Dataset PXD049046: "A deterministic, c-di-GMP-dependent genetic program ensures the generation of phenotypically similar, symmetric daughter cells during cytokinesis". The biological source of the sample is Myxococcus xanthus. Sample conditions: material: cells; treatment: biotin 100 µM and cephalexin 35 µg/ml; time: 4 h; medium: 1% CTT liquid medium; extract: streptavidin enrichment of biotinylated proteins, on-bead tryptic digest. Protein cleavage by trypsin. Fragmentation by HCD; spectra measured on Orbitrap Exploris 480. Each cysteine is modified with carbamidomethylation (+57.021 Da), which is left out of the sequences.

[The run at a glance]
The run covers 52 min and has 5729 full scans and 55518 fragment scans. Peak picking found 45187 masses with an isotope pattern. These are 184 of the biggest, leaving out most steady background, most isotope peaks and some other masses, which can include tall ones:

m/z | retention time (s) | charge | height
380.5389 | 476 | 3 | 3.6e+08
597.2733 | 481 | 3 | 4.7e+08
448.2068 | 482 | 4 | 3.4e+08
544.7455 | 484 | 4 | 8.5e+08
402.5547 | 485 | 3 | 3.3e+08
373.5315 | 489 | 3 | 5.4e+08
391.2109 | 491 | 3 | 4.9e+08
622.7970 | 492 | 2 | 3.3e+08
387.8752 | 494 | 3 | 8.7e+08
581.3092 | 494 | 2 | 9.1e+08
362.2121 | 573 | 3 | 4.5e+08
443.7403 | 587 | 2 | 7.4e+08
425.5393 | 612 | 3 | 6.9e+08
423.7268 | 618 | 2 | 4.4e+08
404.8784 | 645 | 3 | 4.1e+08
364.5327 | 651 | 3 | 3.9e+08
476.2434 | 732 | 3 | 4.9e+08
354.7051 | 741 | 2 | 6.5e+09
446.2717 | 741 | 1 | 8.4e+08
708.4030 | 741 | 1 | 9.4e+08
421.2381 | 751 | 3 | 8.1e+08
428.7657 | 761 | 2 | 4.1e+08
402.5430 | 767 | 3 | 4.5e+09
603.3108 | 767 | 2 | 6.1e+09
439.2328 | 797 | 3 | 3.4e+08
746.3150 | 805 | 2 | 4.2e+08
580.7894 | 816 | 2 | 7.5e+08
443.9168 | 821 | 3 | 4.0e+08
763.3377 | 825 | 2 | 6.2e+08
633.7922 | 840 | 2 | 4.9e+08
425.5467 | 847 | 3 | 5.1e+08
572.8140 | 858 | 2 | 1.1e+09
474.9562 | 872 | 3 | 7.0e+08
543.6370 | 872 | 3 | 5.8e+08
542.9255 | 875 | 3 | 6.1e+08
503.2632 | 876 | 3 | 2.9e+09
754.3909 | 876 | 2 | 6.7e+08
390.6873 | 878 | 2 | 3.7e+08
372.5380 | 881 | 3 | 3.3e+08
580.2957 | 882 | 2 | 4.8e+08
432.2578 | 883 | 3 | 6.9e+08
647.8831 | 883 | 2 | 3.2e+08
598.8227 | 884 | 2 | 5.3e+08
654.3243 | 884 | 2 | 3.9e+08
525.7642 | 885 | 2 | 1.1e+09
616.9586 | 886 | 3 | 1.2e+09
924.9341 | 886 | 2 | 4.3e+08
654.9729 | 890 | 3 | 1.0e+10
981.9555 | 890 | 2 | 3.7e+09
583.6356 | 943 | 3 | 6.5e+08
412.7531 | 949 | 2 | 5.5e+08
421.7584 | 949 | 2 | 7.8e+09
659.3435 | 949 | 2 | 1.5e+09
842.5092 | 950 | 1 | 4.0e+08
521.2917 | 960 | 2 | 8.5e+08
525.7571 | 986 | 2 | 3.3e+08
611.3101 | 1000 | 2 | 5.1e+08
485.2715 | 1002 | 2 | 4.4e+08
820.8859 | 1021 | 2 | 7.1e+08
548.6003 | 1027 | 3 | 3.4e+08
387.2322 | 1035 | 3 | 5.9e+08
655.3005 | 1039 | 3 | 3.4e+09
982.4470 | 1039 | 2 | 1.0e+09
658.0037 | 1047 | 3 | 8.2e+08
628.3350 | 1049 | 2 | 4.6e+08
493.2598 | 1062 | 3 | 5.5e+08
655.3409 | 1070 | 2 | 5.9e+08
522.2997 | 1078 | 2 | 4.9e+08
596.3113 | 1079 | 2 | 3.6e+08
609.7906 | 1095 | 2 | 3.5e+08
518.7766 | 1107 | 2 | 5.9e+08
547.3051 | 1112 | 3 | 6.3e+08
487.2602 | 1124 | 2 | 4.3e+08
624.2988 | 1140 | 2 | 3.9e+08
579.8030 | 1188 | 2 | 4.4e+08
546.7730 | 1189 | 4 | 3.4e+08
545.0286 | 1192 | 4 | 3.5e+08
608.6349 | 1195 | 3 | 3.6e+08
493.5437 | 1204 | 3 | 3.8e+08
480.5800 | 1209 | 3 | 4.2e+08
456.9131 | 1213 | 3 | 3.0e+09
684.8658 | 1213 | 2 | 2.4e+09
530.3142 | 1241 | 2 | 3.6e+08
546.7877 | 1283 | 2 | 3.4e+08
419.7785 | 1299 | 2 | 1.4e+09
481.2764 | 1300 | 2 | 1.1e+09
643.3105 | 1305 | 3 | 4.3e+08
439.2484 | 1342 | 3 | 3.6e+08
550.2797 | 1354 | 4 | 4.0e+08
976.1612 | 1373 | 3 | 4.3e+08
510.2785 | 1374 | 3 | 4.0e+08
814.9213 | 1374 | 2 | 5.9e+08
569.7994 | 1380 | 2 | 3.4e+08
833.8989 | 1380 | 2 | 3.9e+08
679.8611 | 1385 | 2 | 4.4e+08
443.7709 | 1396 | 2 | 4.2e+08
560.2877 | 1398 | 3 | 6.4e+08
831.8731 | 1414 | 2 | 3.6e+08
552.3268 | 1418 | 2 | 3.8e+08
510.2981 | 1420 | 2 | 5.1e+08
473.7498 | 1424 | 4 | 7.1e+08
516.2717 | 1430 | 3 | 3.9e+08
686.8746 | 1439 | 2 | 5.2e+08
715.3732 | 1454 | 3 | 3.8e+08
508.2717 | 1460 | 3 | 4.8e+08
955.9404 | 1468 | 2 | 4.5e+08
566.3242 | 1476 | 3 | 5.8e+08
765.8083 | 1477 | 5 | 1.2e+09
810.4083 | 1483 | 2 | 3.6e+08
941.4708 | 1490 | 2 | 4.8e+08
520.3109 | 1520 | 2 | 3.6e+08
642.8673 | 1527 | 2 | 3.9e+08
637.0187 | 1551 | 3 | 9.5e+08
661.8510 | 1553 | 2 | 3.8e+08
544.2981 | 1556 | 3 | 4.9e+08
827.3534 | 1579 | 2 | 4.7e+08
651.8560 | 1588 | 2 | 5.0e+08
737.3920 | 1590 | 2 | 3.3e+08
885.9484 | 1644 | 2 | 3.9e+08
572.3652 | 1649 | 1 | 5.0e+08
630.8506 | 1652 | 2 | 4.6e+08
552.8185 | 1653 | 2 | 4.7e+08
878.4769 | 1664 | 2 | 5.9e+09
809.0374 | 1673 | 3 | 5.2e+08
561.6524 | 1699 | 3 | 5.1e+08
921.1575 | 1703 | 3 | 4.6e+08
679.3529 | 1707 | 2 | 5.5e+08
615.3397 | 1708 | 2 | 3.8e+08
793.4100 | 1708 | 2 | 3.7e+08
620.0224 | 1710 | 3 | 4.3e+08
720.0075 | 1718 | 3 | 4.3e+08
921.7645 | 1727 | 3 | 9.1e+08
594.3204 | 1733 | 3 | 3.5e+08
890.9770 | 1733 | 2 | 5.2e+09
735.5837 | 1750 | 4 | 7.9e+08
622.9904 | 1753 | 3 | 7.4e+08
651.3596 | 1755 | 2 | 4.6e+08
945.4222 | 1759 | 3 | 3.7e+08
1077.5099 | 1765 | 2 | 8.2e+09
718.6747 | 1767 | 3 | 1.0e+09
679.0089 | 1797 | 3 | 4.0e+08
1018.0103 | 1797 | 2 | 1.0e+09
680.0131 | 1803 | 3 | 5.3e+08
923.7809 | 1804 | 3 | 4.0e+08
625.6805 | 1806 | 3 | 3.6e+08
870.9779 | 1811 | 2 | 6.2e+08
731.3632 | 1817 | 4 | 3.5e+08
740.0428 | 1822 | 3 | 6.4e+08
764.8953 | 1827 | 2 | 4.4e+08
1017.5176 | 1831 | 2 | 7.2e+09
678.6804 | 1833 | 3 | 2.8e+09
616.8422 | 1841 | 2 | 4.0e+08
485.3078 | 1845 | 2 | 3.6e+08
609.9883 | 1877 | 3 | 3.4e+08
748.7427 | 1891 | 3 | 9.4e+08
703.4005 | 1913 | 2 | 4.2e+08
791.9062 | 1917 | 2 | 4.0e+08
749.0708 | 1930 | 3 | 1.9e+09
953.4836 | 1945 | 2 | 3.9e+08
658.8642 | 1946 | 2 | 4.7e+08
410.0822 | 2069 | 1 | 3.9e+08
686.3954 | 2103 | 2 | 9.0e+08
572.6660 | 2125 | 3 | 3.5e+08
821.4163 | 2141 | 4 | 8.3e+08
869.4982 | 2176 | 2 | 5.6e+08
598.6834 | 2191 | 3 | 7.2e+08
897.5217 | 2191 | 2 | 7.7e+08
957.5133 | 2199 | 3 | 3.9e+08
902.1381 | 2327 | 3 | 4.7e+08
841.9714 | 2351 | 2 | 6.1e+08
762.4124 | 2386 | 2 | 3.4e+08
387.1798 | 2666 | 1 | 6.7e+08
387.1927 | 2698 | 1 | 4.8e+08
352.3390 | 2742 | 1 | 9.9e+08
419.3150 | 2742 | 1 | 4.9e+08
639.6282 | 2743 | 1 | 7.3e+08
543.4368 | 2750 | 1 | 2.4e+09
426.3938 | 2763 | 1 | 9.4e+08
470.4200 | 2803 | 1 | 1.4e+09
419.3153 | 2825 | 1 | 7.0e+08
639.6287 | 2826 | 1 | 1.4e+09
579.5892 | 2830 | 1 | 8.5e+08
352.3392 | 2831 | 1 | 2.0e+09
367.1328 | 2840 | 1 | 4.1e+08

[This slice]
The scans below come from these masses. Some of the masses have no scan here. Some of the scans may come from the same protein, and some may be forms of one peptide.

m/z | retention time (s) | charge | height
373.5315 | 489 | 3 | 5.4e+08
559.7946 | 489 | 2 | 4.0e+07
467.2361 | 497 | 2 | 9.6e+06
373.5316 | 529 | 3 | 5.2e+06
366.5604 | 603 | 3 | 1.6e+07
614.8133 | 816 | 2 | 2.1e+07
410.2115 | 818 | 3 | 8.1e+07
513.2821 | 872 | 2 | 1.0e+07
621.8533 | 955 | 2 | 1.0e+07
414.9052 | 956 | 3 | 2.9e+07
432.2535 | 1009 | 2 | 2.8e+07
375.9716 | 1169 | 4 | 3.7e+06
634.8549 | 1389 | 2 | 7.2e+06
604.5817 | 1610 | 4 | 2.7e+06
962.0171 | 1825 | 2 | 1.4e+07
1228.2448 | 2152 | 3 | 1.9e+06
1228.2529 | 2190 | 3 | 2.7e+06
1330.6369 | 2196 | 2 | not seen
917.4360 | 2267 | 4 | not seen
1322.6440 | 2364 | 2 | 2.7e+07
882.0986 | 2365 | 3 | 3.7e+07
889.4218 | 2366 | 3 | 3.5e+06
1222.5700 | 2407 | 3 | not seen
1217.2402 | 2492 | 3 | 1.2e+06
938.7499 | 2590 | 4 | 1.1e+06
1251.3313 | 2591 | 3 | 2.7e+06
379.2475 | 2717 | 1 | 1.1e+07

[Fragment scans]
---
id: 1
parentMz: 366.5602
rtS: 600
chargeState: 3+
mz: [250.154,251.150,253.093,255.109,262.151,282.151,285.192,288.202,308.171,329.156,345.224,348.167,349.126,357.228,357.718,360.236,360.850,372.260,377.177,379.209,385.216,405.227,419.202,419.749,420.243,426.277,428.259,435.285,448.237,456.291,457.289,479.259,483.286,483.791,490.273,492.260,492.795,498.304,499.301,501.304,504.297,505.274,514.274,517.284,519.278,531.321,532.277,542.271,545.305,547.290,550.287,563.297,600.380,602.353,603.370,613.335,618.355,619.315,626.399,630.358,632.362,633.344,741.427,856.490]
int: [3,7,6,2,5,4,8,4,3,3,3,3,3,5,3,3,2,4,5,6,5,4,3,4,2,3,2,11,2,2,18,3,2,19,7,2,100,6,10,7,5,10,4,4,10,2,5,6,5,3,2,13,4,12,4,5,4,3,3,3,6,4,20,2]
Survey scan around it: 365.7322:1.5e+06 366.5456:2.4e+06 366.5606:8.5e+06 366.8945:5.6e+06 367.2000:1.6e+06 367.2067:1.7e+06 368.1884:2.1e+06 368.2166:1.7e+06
Matches:
- IDRIVEKPK | 99%
Source protein: UTP--glucose-1-phosphate uridylyltransferase (galU, Q1DCE1)
What each peak is: 372.260 y3, 501.304 y4, 600.380 y5, 357.228 y6++, 435.285 y7++, 492.795 y8++, 385.216 b3, 498.304 b4, 483.286 y4-H2O, 426.277 y7-H2O++, 483.791 y8-H2O++
Probably mixed in: AHVAYVPGKR/3 at m/z 366.55, with 308.171 b3, 360.236 y3, 379.209 b4, 457.289 y4, 542.271 b5

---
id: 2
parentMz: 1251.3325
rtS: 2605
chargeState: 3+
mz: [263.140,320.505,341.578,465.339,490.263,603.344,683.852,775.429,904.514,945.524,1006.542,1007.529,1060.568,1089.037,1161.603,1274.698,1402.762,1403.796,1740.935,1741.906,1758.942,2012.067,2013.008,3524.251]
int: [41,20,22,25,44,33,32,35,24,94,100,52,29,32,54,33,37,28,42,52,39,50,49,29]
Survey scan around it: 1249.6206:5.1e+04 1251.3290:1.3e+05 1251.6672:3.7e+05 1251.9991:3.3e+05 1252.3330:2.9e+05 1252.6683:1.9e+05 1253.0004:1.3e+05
Matches:
- YVLPPDIFPILENQTPGVGGEIQLTDGLATLQQSK | 90%
Source protein: UTP--glucose-1-phosphate uridylyltransferase (galU, Q1DCE1)
What each peak is: 490.263 y4, 603.344 y5, 775.429 y7, 1060.568 y10, 1161.603 y11, 1274.698 y12, 1402.762 y13, 1758.942 y17, 2012.067 y20, 1006.542 y20++, 263.140 b2, 945.524 b8, 1740.935 b15, 1741.906 y17-NH3

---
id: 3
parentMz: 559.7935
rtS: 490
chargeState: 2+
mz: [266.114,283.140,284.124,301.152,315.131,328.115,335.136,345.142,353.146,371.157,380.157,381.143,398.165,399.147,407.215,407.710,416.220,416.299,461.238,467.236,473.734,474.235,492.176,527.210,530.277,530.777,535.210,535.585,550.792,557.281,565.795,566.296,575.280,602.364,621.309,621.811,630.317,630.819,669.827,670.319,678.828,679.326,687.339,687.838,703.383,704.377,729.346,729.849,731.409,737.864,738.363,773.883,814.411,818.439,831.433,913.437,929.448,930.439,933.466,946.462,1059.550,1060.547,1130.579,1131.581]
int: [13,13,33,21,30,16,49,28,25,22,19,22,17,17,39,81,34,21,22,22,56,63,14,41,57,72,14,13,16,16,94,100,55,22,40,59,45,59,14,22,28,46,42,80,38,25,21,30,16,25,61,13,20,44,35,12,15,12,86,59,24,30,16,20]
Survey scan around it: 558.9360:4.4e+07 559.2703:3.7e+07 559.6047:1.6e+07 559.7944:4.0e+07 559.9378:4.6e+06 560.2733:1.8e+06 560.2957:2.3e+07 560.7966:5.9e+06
Matches:
- GKDSEADKLR | 90%
Source protein: UTP--glucose-1-phosphate uridylyltransferase (galU, Q1DCE1)
What each peak is: 416.299 y3, 602.364 y5, 731.409 y6, 818.439 y7, 933.466 y8, 467.236 y8++, 301.152 b3, 283.140 b3-H2O, 284.124 b3-NH3, 371.157 b4-NH3, 550.792 prec-H2O++
Probably mixed in: EATNEALDQKNNEAK/3 at m/z 558.94, with 461.238 y4, 575.280 y5, 729.346 b7, 831.433 y7, 946.462 y8, 1059.550 y9, 1130.579 y10

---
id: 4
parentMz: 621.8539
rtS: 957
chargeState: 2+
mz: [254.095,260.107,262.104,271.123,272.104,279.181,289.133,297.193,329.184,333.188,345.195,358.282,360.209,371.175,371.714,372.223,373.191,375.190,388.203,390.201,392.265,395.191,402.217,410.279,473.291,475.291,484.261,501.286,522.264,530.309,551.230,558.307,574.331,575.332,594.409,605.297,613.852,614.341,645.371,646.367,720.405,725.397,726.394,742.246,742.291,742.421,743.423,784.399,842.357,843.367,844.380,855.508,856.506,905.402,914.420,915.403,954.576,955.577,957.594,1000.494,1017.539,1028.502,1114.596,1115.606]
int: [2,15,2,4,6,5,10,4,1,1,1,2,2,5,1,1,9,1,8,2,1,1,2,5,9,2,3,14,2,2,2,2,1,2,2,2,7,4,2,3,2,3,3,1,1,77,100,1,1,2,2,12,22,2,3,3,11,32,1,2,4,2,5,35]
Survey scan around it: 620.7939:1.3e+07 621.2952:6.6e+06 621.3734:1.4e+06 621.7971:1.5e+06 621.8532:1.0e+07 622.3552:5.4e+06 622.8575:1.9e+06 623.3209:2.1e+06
Matches:
- KCVIPAAGLGTR | 99%
Source protein: UTP--glucose-1-phosphate uridylyltransferase (galU, Q1DCE1)
What each peak is: 333.188 y3, 574.331 y6, 645.371 y7, 742.421 y8, 371.714 y8++, 855.508 y9, 954.576 y10, 1114.596 y11, 289.133 b2, 388.203 b3, 501.286 b4, 725.397 y8-NH3, 271.123 b2-H2O, 272.104 b2-NH3, 371.175 b3-NH3, 484.261 b4-NH3, 360.209 a3, 473.291 a4, 329.184 internal GLGT, 373.191 internal CVI

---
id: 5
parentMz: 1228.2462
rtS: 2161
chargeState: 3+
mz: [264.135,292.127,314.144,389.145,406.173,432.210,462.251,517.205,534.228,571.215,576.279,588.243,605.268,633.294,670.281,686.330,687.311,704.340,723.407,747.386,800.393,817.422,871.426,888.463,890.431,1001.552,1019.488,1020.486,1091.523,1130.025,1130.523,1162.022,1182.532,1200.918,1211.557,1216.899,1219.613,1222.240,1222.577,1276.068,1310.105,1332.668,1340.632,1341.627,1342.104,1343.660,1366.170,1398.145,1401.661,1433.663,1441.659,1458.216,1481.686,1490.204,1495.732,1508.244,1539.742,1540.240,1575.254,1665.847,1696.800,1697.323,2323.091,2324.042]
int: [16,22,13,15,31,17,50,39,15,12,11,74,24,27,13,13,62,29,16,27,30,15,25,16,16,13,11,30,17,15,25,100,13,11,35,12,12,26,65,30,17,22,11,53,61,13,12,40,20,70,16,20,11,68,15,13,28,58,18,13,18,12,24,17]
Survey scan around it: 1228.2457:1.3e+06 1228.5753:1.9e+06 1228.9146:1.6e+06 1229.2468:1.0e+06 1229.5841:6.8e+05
Matches:
- QYNQAVIALMEVPESETHM(ox)YGIAAGTDLGDGVMR | 99%
Source protein: UTP--glucose-1-phosphate uridylyltransferase (galU, Q1DCE1)
What each peak is: 462.251 y4, 747.386 y7, 1020.486 y10, 1091.523 y11, 1332.668 y14, 1495.732 y15, 1162.022 y22++, 1211.557 y23++, 1276.068 y24++, 1398.145 y26++, 1433.663 y27++, 1490.204 y28++, 1539.742 y29++, 1575.254 y30++, 292.127 b2, 406.173 b3, 534.228 b4, 605.268 b5, 704.340 b6, 817.422 b7, 888.463 b8, 1001.552 b9, 1130.025 y22-CH4SO++, 1401.661 y27-CH4SO++, 1481.686 y28-NH3++, 389.145 b3-NH3, 517.205 b4-NH3, 588.243 b5-NH3, 686.330 b6-H2O, 687.311 b6-NH3, 800.393 b7-NH3, 871.426 b8-NH3, 1343.660 b12-NH3, 264.135 a2, 1222.240 prec-H2O+++, 1222.577 prec-NH3+++, 314.144 internal NQA, 1130.523 y22-CH4SO++ isotope, 1540.240 y29++ isotope

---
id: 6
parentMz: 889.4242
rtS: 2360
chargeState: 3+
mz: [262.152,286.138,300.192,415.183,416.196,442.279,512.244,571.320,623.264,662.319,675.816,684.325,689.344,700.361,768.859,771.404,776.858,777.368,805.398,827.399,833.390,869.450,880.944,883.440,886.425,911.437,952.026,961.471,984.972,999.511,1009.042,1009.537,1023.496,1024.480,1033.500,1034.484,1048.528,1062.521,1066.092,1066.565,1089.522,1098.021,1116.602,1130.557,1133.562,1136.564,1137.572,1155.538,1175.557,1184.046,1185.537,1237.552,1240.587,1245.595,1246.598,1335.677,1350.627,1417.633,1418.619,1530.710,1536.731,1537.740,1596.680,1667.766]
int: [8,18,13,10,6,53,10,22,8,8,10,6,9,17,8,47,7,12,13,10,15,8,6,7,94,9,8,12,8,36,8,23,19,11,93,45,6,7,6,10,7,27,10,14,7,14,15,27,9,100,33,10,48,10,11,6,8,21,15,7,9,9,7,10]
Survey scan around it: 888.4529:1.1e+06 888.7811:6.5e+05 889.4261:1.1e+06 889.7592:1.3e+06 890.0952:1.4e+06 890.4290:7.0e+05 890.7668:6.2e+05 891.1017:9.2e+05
Matches: unidentified

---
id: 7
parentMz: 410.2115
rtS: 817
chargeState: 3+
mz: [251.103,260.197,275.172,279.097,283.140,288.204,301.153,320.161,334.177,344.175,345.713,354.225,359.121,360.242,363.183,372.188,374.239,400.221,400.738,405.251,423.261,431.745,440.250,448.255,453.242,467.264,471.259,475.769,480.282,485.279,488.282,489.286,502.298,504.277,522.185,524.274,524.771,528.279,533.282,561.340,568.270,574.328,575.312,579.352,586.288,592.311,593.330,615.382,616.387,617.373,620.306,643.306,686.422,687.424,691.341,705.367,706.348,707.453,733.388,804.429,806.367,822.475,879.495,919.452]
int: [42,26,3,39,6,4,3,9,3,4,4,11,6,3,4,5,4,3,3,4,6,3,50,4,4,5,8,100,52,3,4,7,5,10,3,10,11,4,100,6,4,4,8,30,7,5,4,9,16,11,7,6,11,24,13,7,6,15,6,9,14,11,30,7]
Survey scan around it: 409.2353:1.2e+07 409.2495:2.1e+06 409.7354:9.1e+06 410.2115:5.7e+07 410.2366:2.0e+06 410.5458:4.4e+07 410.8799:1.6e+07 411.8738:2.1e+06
Matches:
- YDAGDKVGYLK | 99%
Source protein: UTP--glucose-1-phosphate uridylyltransferase (galU, Q1DCE1)
What each peak is: 260.197 y2, 423.261 y3, 480.282 y4, 579.352 y5, 707.453 y6, 354.225 y6++, 822.475 y7, 879.495 y8, 440.250 y8++, 475.769 y9++, 533.282 y10++, 279.097 b2, 522.185 b5, 806.367 b8, 405.251 y3-H2O, 345.713 y6-NH3++, 524.274 y10-H2O++, 524.771 y10-NH3++, 251.103 a2, 301.153 internal GDK, 320.161 internal VGY, 334.177 internal GYL, 359.121 internal DAGD, 372.188 internal AGDK, 400.221 internal GDKV, 448.255 internal KVGY
Probably mixed in: MAIQVGAK/2 at m/z 409.23, with 275.172 y3, 374.239 y4, 502.298 y5, 615.382 y6, 686.422 y7

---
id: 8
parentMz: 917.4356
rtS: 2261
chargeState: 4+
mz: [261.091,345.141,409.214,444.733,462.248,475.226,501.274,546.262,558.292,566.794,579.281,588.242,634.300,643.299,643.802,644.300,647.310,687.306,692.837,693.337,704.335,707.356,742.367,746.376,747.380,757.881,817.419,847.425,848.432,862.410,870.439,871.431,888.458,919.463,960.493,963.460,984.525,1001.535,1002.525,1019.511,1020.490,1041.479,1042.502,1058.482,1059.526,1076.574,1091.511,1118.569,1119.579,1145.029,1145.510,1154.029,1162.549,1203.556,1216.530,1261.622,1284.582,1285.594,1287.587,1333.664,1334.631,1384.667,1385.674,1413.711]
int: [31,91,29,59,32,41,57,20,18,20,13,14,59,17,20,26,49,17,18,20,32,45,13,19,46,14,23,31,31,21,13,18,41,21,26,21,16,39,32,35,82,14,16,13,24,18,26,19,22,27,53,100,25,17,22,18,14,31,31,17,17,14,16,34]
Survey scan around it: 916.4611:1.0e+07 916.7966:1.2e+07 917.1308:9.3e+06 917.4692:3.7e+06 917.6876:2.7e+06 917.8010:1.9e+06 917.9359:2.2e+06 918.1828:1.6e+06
Against scan 5, the neutral mass is about 16.00 Da lighter. Recurring here: scan 5's b6, b7, b8, b9, y4, y7, y10 and y11. Moved by the same mass, divided by the ion's charge: that scan's y22++ to 1154.029, y23++ to 1203.556.
Matches:
- QYNQAVIALMEVPESETHMYGIAAGTDLGDGVMR | 90%
Source protein: UTP--glucose-1-phosphate uridylyltransferase (galU, Q1DCE1)
What each peak is: 462.248 y4, 634.300 y6, 747.380 y7, 862.410 y8, 963.460 y9, 1020.490 y10, 1091.511 y11, 546.262 y11++, 1162.549 y12, 1154.029 y22++, 1203.556 y23++, 704.335 b6, 817.419 b7, 888.458 b8, 1001.535 b9, 1261.622 b11, 1145.510 y12-NH3, 1145.029 y22-H2O++, 588.242 b5-NH3, 687.306 b6-NH3, 870.439 b8-H2O, 871.431 b8-NH3, 984.525 b9-NH3, 261.091 internal ME, 345.141 internal AGTD

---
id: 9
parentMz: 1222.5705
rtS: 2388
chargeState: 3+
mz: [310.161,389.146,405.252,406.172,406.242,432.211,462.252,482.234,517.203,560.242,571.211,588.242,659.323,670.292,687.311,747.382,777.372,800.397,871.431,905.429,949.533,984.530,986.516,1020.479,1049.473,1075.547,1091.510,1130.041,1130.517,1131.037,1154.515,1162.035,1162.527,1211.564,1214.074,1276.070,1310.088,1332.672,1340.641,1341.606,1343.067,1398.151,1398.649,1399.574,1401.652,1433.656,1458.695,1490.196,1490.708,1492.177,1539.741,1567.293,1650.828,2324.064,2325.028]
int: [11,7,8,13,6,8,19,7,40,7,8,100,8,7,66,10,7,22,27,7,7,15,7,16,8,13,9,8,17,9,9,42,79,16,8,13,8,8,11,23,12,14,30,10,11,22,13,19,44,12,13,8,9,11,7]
Relative to scan 5, the neutral mass is about 17.03 Da lighter. The peaks in common include that scan's y14, y22++, y23++, y24++, y26++, y27++, y28++ and y29++. Moved by the same mass: scan 5's b3 to 389.146, b4 to 517.203, b5 to 588.242, b6 to 687.311, b7 to 800.397.
Matches:
- (pyro)-QYNQAVIALMEVPESETHM(ox)YGIAAGTDLGDGVMR | 90%
Source protein: UTP--glucose-1-phosphate uridylyltransferase (galU, Q1DCE1)
What each peak is: 462.252 y4, 747.382 y7, 482.234 y9++, 1020.479 y10, 1091.510 y11, 1332.672 y14, 1162.035 y22++, 1211.564 y23++, 1276.070 y24++, 1341.606 y25++, 1398.151 y26++, 1433.656 y27++, 1490.196 y28++, 1539.741 y29++, 389.146 b3, 517.203 b4, 588.242 b5, 687.311 b6, 800.397 b7, 871.431 b8, 984.530 b9, 560.242 y5-NH3, 1401.652 y27-CH4SO++, 571.211 b5-NH3, 670.292 b6-NH3, 406.172 internal YNQ, 1162.527 y22++ isotope, 1398.649 y26++ isotope, 1490.708 y28++ isotope

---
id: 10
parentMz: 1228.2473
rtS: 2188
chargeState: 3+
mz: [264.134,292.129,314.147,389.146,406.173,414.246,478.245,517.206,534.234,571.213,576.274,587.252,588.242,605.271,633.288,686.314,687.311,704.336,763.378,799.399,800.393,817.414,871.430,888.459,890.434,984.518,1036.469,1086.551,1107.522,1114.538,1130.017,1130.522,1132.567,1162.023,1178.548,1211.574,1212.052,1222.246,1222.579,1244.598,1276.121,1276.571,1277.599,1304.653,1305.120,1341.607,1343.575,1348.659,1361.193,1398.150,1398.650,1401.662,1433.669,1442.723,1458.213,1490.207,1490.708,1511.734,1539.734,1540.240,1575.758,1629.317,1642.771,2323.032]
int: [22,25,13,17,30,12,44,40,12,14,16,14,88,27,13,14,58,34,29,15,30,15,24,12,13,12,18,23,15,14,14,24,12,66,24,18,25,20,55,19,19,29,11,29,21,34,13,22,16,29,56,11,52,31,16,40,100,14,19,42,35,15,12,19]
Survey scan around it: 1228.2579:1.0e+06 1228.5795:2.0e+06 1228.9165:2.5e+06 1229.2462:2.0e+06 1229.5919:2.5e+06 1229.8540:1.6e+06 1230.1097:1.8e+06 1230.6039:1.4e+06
Same precursor as scan 5 and at about the same time. A modification may sit on another residue here, which would move the fragments between the two sites. The peaks in common include scan 5's b7, b8, y22++, y23++, y26++, y27++, y28++ and y29++.
Matches:
- QYNQAVIALMEVPESETHMYGIAAGTDLGDGVM(ox)R | 99%
Source protein: UTP--glucose-1-phosphate uridylyltransferase (galU, Q1DCE1)
What each peak is: 478.245 y4, 763.378 y7, 1036.469 y10, 1107.522 y11, 1178.548 y12, 1348.659 y14, 1511.734 y15, 1642.771 y16, 2323.032 y22, 1162.023 y22++, 1211.574 y23++, 1341.607 y25++, 1398.150 y26++, 1433.669 y27++, 1490.207 y28++, 1539.734 y29++, 292.129 b2, 406.173 b3, 534.234 b4, 605.271 b5, 704.336 b6, 817.414 b7, 888.459 b8, 1132.567 b10, 414.246 y4-CH4SO, 1130.017 y22-CH4SO++, 1401.662 y27-CH4SO++, 389.146 b3-NH3, 517.206 b4-NH3, 587.252 b5-H2O, 588.242 b5-NH3, 686.314 b6-H2O, 687.311 b6-NH3, 799.399 b7-H2O, 800.393 b7-NH3, 871.430 b8-NH3, 984.518 b9-NH3, 1244.598 b11-NH3, 264.134 a2, 1222.246 prec-H2O+++, 1222.579 prec-NH3+++, 314.147 internal NQA, 1130.522 y22-CH4SO++ isotope, 1398.650 y26++ isotope, 1490.708 y28++ isotope, 1540.240 y29++ isotope

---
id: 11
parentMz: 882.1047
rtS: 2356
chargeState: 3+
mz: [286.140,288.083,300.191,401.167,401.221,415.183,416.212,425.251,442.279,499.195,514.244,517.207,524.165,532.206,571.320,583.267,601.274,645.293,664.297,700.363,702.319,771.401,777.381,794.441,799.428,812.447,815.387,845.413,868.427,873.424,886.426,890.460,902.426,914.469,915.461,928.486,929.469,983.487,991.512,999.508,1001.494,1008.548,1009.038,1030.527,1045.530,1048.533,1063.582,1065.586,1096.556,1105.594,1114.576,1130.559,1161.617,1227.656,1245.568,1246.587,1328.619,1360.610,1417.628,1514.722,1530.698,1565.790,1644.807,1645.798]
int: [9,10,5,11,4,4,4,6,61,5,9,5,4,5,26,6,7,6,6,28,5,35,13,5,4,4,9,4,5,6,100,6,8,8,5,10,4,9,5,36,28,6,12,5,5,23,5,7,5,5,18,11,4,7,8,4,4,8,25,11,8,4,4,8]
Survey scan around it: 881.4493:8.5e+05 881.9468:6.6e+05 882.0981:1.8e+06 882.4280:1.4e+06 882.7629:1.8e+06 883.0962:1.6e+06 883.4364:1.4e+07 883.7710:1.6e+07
Matches:
- SVIGDEPFGVLLGDDMIDAEEPGIR | 90%
Source protein: UTP--glucose-1-phosphate uridylyltransferase (galU, Q1DCE1)
What each peak is: 442.279 y4, 571.320 y5, 700.363 y6, 771.401 y7, 886.426 y8, 999.508 y9, 1130.559 y10, 1245.568 y11, 1360.610 y12, 1417.628 y13, 1530.698 y14, 300.191 b3, 601.274 b6, 845.413 b8, 902.426 b9, 1001.494 b10, 1114.576 b11, 1227.656 b12, 1514.722 b15, 1645.798 b16, 425.251 y4-NH3, 868.427 y8-H2O, 583.267 b6-H2O, 983.487 b10-H2O, 1096.556 b11-H2O, 286.140 internal IGD, 288.083 internal GDD, 401.167 internal LGDD, 401.221 internal PFGV, 415.183 internal IGDE

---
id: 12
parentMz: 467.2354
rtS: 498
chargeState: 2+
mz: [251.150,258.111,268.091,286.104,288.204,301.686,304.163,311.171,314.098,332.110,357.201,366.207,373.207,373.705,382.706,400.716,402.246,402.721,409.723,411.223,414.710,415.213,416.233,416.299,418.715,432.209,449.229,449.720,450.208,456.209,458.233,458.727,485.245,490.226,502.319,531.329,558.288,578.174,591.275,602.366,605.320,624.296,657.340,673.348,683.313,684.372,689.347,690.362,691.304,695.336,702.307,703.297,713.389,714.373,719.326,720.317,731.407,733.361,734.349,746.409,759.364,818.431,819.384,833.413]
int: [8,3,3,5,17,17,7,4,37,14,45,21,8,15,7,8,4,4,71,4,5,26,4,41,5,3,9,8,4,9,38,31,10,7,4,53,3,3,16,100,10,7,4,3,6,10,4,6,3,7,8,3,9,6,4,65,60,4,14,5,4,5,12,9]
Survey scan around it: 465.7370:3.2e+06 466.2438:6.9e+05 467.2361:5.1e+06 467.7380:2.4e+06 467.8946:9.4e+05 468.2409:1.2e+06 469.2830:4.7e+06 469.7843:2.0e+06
Relative to scan 3, the neutral mass is about 185.12 Da lighter. The peaks in common include that scan's y3, y5 and y6.
Matches:
- DSEADKLR | 99%
Source protein: UTP--glucose-1-phosphate uridylyltransferase (galU, Q1DCE1)
What each peak is: 288.204 y2, 416.299 y3, 531.329 y4, 602.366 y5, 301.686 y5++, 731.407 y6, 366.207 y6++, 409.723 y7++, 332.110 b3, 714.373 y6-NH3, 357.201 y6-H2O++, 400.716 y7-H2O++, 314.098 b3-H2O, 458.233 prec-H2O++, 458.727 prec-NH3++

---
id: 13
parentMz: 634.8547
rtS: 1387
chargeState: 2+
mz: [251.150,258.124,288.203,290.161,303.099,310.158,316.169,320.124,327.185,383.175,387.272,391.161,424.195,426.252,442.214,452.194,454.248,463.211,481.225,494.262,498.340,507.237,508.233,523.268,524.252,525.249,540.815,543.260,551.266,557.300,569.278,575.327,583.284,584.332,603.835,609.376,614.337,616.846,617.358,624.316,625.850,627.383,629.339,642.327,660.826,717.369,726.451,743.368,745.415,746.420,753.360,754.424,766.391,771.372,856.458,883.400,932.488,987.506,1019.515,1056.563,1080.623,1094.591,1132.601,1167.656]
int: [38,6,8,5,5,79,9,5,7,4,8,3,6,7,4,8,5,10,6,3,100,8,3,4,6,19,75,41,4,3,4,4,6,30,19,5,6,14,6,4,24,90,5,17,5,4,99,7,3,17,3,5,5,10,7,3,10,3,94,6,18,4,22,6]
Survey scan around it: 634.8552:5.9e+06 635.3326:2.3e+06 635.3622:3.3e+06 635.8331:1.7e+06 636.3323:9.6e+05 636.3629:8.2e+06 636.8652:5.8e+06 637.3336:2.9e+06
Matches:
- TSK(bio)VEPLIR | 90%
Source protein: UTP--glucose-1-phosphate uridylyltransferase (galU, Q1DCE1)
What each peak is: 288.203 y2, 498.340 y4, 627.383 y5, 726.451 y6, 1080.623 y7, 540.815 y7++, 1167.656 y8, 584.332 y8++, 543.260 b3, 642.327 b4, 771.372 b5, 1094.591 b8, 609.376 y5-H2O, 575.327 y8-H2O++, 525.249 b3-H2O, 624.316 b4-H2O, 753.360 b5-H2O, 614.337 a4, 625.850 prec-H2O++, 426.252 internal K(bio)V-CO, 442.214 internal SK(bio), 454.248 internal K(bio)V

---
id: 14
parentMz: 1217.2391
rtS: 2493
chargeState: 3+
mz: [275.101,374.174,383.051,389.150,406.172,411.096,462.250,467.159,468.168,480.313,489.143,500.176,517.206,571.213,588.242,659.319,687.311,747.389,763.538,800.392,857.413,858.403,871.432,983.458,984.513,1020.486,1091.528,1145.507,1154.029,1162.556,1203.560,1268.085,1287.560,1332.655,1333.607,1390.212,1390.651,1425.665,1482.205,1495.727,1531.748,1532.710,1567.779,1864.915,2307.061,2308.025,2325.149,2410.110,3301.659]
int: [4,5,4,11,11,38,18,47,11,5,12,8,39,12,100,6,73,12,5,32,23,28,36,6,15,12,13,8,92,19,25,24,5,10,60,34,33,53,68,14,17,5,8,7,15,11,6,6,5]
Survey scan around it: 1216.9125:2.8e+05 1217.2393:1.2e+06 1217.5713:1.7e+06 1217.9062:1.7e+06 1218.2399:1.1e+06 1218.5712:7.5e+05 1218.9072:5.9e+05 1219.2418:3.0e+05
Against scan 9, the neutral mass is about 15.99 Da lighter. Recurring here: that scan's b7, b8, b9, y4, y7, y10, y11 and y14. Moved by the same mass, divided by the ion's charge: scan 9's y22++ to 1154.029, y23++ to 1203.560, y24++ to 1268.085, y25++ to 1333.607, y27++ to 1425.665.
Matches:
- (pyro)-QYNQAVIALMEVPESETHMYGIAAGTDLGDGVMR | 99%
Source protein: UTP--glucose-1-phosphate uridylyltransferase (galU, Q1DCE1)
What each peak is: 462.250 y4, 747.389 y7, 1020.486 y10, 1091.528 y11, 1162.556 y12, 1332.655 y14, 1495.727 y15, 2307.061 y22, 1154.029 y22++, 1203.560 y23++, 1268.085 y24++, 1333.607 y25++, 1425.665 y27++, 1482.205 y28++, 1531.748 y29++, 275.101 b2, 389.150 b3, 517.206 b4, 588.242 b5, 687.311 b6, 800.392 b7, 871.432 b8, 984.513 b9, 500.176 b4-NH3, 571.213 b5-NH3, 659.319 a6, 374.174 internal LME, 406.172 internal YNQ

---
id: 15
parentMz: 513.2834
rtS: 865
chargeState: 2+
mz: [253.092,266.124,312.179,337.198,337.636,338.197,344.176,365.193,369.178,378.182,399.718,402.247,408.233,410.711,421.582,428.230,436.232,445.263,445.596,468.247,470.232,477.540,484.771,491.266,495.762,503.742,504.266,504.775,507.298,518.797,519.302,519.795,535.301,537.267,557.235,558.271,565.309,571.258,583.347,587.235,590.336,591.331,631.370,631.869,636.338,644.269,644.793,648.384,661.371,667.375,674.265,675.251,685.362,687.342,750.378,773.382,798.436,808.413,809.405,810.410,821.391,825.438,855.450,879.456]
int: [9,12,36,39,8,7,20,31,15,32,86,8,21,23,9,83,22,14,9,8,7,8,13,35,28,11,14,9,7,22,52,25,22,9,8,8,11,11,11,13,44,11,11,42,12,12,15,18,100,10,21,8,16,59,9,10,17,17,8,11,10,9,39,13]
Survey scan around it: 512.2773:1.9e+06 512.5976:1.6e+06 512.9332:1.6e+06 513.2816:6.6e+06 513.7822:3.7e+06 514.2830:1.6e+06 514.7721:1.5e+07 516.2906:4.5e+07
Matches:
- GLGHAVLCAK | 99%
Source protein: UTP--glucose-1-phosphate uridylyltransferase (galU, Q1DCE1)
What each peak is: 378.182 y3, 491.266 y4, 590.336 y5, 661.371 y6, 798.436 y7, 399.718 y7++, 855.450 y8, 428.230 y8++, 484.771 y9++, 365.193 b4, 436.232 b5, 535.301 b6, 648.384 b7, 808.413 b8, 879.456 b9, 337.198 a4, 408.233 a5, 266.124 internal GHA

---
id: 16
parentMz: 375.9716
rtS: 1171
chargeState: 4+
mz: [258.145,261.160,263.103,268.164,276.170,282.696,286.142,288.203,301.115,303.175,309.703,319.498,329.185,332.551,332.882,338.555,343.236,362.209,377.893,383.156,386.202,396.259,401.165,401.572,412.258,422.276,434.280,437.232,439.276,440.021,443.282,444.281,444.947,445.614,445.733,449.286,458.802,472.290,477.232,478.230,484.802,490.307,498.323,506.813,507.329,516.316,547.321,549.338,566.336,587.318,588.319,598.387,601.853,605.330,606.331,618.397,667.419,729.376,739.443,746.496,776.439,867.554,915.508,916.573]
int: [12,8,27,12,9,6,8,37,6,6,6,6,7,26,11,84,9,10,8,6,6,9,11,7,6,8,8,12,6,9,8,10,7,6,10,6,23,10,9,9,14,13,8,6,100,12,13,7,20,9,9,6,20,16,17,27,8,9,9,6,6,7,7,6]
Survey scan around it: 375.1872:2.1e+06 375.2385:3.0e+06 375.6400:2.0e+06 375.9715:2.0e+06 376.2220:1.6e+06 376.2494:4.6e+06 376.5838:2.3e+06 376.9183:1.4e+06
Matches:
- ANIAYALKRPDLR | 90%
Source protein: UTP--glucose-1-phosphate uridylyltransferase (galU, Q1DCE1)
What each peak is: 288.203 y2, 449.286 y7++, 484.802 y8++, 566.336 y9++, 377.893 y9+++, 601.853 y10++, 401.572 y10+++, 386.202 y3-NH3
Probably mixed in: IPGLKPVFKK/3 at m/z 376.25, with 268.164 b3, 422.276 y3, 618.397 y5, 746.496 y6

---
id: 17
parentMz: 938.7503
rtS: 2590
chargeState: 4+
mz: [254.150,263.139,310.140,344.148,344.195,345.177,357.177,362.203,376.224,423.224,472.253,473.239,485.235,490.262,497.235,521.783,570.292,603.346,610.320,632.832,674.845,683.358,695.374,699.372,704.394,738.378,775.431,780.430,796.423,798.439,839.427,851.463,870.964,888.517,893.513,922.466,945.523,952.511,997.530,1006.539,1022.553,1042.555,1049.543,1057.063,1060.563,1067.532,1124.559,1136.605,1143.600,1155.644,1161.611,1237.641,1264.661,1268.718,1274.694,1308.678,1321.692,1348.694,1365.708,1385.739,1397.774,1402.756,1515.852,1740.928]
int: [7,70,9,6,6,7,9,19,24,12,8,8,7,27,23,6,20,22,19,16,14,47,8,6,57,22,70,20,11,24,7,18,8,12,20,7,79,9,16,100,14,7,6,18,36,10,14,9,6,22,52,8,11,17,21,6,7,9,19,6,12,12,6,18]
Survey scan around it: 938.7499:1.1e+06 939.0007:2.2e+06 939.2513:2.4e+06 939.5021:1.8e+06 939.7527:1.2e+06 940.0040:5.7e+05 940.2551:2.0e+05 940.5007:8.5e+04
The same neutral mass as scan 2, at another charge and at about the same time. The peaks in common include scan 2's y4, y5, y7, y10, y11, y12, y13 and y20++.
Matches:
- YVLPPDIFPILENQTPGVGGEIQLTDGLATLQQSK | 99%
Source protein: UTP--glucose-1-phosphate uridylyltransferase (galU, Q1DCE1)
What each peak is: 362.203 y3, 490.262 y4, 603.346 y5, 704.394 y6, 775.431 y7, 888.517 y8, 1060.563 y10, 1161.611 y11, 1274.694 y12, 1402.756 y13, 851.463 y16++, 1006.539 y20++, 1057.063 y21++, 263.139 b2, 376.224 b3, 798.439 b7, 1042.555 b9, 1155.644 b10, 1268.718 b11, 1397.774 b12, 1740.928 b15, 344.195 y3-H2O, 345.177 y3-NH3, 472.253 y4-H2O, 473.239 y4-NH3, 521.783 y10-H2O++, 1143.600 y11-H2O, 1385.739 y13-NH3, 870.964 y17-H2O++, 997.530 y20-H2O++, 780.430 b7-H2O, 254.150 internal PGV, 310.140 internal PPD, 357.177 internal LEN, 423.224 internal LPPD, 485.235 internal LENQ, 497.235 internal PGVGGE, 570.292 internal PPDIF, 695.374 internal PILENQ

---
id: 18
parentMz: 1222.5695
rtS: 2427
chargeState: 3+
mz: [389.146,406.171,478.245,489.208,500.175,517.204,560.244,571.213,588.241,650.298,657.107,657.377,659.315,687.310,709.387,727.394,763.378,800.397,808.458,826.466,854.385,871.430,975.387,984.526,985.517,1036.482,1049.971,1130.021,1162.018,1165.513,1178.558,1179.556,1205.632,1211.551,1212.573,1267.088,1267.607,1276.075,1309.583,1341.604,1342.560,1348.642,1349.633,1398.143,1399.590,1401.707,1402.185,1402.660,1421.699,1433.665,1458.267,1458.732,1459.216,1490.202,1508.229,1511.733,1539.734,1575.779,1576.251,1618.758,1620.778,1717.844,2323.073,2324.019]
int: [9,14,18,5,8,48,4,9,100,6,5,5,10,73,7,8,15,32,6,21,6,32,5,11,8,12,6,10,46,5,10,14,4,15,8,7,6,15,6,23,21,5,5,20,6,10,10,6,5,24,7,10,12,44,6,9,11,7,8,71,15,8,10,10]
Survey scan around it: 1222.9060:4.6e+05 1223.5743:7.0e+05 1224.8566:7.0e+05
Same precursor as scan 9. A modification may sit on another residue here, which would move the fragments between the two sites. The peaks in common include that scan's y22++, y23++, y24++, y25++, y26++, y27++, y28++ and y29++.
Matches:
- (pyro)-QYNQAVIALMEVPESETHMYGIAAGTDLGDGVM(ox)R | 99%
Source protein: UTP--glucose-1-phosphate uridylyltransferase (galU, Q1DCE1)
What each peak is: 478.245 y4, 650.298 y6, 763.378 y7, 1036.482 y10, 1178.558 y12, 1348.642 y14, 1511.733 y15, 2323.073 y22, 1162.018 y22++, 1211.551 y23++, 1276.075 y24++, 1341.604 y25++, 1398.143 y26++, 1433.665 y27++, 1490.202 y28++, 1539.734 y29++, 389.146 b3, 517.204 b4, 588.241 b5, 687.310 b6, 800.397 b7, 871.430 b8, 984.526 b9, 1130.021 y22-CH4SO++, 1179.556 y23-CH4SO++, 1267.088 y24-H2O++, 500.175 b4-NH3, 571.213 b5-NH3, 489.208 a4, 560.244 a5, 659.315 a6, 406.171 internal YNQ

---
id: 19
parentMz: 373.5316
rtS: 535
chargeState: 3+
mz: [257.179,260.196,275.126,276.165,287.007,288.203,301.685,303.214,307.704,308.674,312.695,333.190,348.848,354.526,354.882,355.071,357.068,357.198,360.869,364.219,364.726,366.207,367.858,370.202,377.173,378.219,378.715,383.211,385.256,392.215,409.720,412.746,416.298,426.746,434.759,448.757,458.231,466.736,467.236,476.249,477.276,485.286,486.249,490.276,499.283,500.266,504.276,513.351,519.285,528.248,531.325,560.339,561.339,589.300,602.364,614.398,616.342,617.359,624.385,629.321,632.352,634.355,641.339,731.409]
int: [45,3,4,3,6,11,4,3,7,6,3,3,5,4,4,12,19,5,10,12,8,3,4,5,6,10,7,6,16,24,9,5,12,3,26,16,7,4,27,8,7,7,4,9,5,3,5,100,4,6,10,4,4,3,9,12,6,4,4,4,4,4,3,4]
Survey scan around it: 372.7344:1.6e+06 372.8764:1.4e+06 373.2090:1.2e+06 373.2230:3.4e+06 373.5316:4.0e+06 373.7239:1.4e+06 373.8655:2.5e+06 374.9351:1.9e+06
Same neutral mass as scan 3, at another charge. Shared peaks include that scan's y3, y5, y6 and y8++.
Matches:
- GKDSEADKLR | 99%
Source protein: UTP--glucose-1-phosphate uridylyltransferase (galU, Q1DCE1)
What each peak is: 288.203 y2, 416.298 y3, 531.325 y4, 602.364 y5, 301.685 y5++, 731.409 y6, 366.207 y6++, 409.720 y7++, 467.236 y8++, 354.526 y9+++, 357.198 y6-H2O++, 458.231 y8-H2O++, 367.858 prec-NH3+++

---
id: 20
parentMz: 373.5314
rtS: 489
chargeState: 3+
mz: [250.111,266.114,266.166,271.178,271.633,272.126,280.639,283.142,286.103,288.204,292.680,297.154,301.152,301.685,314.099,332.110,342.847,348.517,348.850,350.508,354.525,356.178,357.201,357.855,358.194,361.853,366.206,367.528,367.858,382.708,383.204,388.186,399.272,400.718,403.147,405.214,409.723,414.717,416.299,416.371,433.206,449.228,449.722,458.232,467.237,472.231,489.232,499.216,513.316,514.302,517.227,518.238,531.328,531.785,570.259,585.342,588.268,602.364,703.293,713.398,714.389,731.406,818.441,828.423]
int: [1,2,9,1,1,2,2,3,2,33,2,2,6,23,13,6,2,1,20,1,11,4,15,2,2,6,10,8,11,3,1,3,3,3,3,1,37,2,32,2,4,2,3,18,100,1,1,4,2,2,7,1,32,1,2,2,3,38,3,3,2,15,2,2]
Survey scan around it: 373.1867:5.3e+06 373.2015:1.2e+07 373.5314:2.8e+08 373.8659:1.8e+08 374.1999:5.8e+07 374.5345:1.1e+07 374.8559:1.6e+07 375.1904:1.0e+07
Same neutral mass as scan 3, in a different charge state and at about the same time. Recurring here: that scan's b3, y3, y5, y6, y7 and y8++.
Matches:
- GKDSEADKLR | 99%
Source protein: UTP--glucose-1-phosphate uridylyltransferase (galU, Q1DCE1)
What each peak is: 288.204 y2, 416.299 y3, 531.328 y4, 266.166 y4++, 602.364 y5, 301.685 y5++, 731.406 y6, 366.206 y6++, 818.441 y7, 409.723 y7++, 467.237 y8++, 354.525 y9+++, 301.152 b3, 388.186 b4, 517.227 b5, 588.268 b6, 703.293 b7, 271.178 y2-NH3, 399.272 y3-NH3, 513.316 y4-H2O, 514.302 y4-NH3, 585.342 y5-NH3, 292.680 y5-H2O++, 713.398 y6-H2O, 357.201 y6-H2O++, 400.718 y7-H2O++, 458.232 y8-H2O++, 283.142 b3-H2O, 499.216 b5-H2O, 250.111 b5-H2O++, 570.259 b6-H2O, 489.232 a5, 367.528 prec-H2O+++, 367.858 prec-NH3+++, 314.099 internal DSE-H2O, 332.110 internal DSE, 403.147 internal DSEA

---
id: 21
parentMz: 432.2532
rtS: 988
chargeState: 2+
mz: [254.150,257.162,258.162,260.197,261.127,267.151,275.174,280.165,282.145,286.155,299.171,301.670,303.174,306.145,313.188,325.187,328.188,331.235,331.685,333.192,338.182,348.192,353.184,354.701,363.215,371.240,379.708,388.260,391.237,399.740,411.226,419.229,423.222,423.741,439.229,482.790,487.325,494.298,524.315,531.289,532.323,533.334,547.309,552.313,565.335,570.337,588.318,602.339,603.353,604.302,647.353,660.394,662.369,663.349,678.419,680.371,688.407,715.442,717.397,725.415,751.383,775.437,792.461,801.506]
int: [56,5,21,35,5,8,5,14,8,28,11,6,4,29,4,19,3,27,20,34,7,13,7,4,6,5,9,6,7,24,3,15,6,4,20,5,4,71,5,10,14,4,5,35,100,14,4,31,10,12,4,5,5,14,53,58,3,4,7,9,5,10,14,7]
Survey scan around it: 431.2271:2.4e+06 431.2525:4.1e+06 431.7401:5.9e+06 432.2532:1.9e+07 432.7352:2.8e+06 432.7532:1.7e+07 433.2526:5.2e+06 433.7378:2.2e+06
Matches:
- ANIAYALK | 99%
Source protein: UTP--glucose-1-phosphate uridylyltransferase (galU, Q1DCE1)
What each peak is: 260.197 y2, 331.235 y3, 494.298 y4, 565.335 y5, 678.419 y6, 792.461 y7, 299.171 b3, 717.397 b7, 775.437 y7-NH3, 282.145 b3-NH3, 353.184 b4-NH3, 423.741 prec-NH3++, 306.145 internal AYA, 348.192 internal IAY, 419.229 internal IAYA
Probably mixed in: ALQITYR/2 at m/z 432.75, with 313.188 b3, 338.182 y2, 439.229 y3, 552.313 y4, 680.371 y5

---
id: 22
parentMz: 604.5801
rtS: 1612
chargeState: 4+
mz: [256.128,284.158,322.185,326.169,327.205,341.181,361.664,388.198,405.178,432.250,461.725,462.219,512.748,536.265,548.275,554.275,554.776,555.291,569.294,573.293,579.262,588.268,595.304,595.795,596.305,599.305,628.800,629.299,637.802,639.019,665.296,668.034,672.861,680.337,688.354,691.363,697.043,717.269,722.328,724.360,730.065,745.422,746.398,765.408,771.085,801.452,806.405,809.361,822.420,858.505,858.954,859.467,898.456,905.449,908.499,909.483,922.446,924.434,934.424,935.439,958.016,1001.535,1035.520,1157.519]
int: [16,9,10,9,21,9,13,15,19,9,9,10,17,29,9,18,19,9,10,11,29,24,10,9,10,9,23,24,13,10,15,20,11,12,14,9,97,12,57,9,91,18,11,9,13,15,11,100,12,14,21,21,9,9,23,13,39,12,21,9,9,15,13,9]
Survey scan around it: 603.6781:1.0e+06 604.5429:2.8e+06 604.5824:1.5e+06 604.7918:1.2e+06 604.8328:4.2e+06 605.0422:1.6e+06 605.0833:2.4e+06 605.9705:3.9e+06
Matches: no peptide assigned

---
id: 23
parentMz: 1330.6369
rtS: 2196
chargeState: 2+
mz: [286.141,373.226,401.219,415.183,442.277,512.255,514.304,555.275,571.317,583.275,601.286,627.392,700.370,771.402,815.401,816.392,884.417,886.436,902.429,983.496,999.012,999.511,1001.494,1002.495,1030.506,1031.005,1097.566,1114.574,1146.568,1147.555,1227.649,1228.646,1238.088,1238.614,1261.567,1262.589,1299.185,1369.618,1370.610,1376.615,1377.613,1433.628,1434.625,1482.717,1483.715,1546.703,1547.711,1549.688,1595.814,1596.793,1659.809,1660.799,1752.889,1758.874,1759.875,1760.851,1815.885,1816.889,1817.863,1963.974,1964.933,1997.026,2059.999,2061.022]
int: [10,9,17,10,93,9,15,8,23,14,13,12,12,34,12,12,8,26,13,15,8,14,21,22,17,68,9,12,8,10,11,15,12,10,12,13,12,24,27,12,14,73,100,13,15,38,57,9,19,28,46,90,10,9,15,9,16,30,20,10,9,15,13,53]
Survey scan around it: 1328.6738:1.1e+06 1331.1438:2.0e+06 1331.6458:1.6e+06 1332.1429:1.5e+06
Compared with scan 11, the neutral mass is about 15.97 Da heavier. The peaks in common include that scan's b11, b12, y4, y5, y6, y7, y8 and y9.
Matches:
- SVIGDEPFGVLLGDDM(ox)IDAEEPGIR | 99%
Source protein: UTP--glucose-1-phosphate uridylyltransferase (galU, Q1DCE1)
What each peak is: 442.277 y4, 571.317 y5, 700.370 y6, 771.402 y7, 886.436 y8, 999.511 y9, 1146.568 y10, 1261.567 y11, 1376.615 y12, 1433.628 y13, 1546.703 y14, 1659.809 y15, 1758.874 y16, 1815.885 y17, 2059.999 y19, 1030.506 y19++, 601.286 b6, 902.429 b9, 1001.494 b10, 1114.574 b11, 1227.649 b12, 1482.717 y14-CH4SO, 583.275 b6-H2O, 884.417 b9-H2O, 983.496 b10-H2O, 286.141 internal IGD, 401.219 internal PFGV, 415.183 internal IGDE, 514.304 internal PFGVL, 627.392 internal PFGVLL, 1002.495 b10 isotope, 1228.646 b12 isotope, 1377.613 y12 isotope, 1434.625 y13 isotope, 1483.715 y14-CH4SO isotope, 1547.711 y14 isotope, 1660.799 y15 isotope, 1759.875 y16 isotope, 1816.889 y17 isotope

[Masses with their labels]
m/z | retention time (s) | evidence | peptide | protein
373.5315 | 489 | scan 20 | GKDSEADKLR | galU
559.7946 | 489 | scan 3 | GKDSEADKLR | galU
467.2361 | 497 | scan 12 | DSEADKLR | galU
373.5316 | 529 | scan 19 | GKDSEADKLR | galU
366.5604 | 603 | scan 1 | IDRIVEKPK | galU
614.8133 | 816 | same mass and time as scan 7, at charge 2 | YDAGDKVGYLK | galU
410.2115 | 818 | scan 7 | YDAGDKVGYLK | galU
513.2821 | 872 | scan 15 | GLGHAVLCAK | galU
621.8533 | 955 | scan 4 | KCVIPAAGLGTR | galU
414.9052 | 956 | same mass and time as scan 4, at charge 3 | KCVIPAAGLGTR | galU
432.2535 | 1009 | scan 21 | ANIAYALK | galU
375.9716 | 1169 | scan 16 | ANIAYALKRPDLR | galU
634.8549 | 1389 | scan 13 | TSK(bio)VEPLIR | galU
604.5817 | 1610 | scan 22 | unknown | -
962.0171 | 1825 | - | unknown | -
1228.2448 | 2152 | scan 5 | QYNQAVIALMEVPESETHM(ox)YGIAAGTDLGDGVMR | galU
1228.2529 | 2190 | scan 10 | QYNQAVIALMEVPESETHMYGIAAGTDLGDGVM(ox)R | galU
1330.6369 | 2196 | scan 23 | SVIGDEPFGVLLGDDM(ox)IDAEEPGIR | galU
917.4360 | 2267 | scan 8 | QYNQAVIALMEVPESETHMYGIAAGTDLGDGVMR | galU
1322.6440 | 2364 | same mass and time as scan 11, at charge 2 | SVIGDEPFGVLLGDDMIDAEEPGIR | galU
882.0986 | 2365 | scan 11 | SVIGDEPFGVLLGDDMIDAEEPGIR | galU
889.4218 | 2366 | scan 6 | unknown | -
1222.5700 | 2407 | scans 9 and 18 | (pyro)-QYNQAVIALMEVPESETHMYGIAAGTDLGDGVM(ox)R | galU
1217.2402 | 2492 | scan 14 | (pyro)-QYNQAVIALMEVPESETHMYGIAAGTDLGDGVMR | galU
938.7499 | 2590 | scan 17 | YVLPPDIFPILENQTPGVGGEIQLTDGLATLQQSK | galU
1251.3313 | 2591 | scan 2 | YVLPPDIFPILENQTPGVGGEIQLTDGLATLQQSK | galU
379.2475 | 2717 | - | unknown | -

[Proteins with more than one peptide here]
- Scans 1, 2, 3, 4, 5, 7, 8, 9, 10, 11, 12, 13, 14, 15, 16, 17, 18, 19, 20, 21 and 23: 12 peptides of UTP--glucose-1-phosphate uridylyltransferase (galU, Q1DCE1). These scans cover residues 5-25, 90-99, 117-151, 159-201, 215-249 and 261-284 of its 300 residues.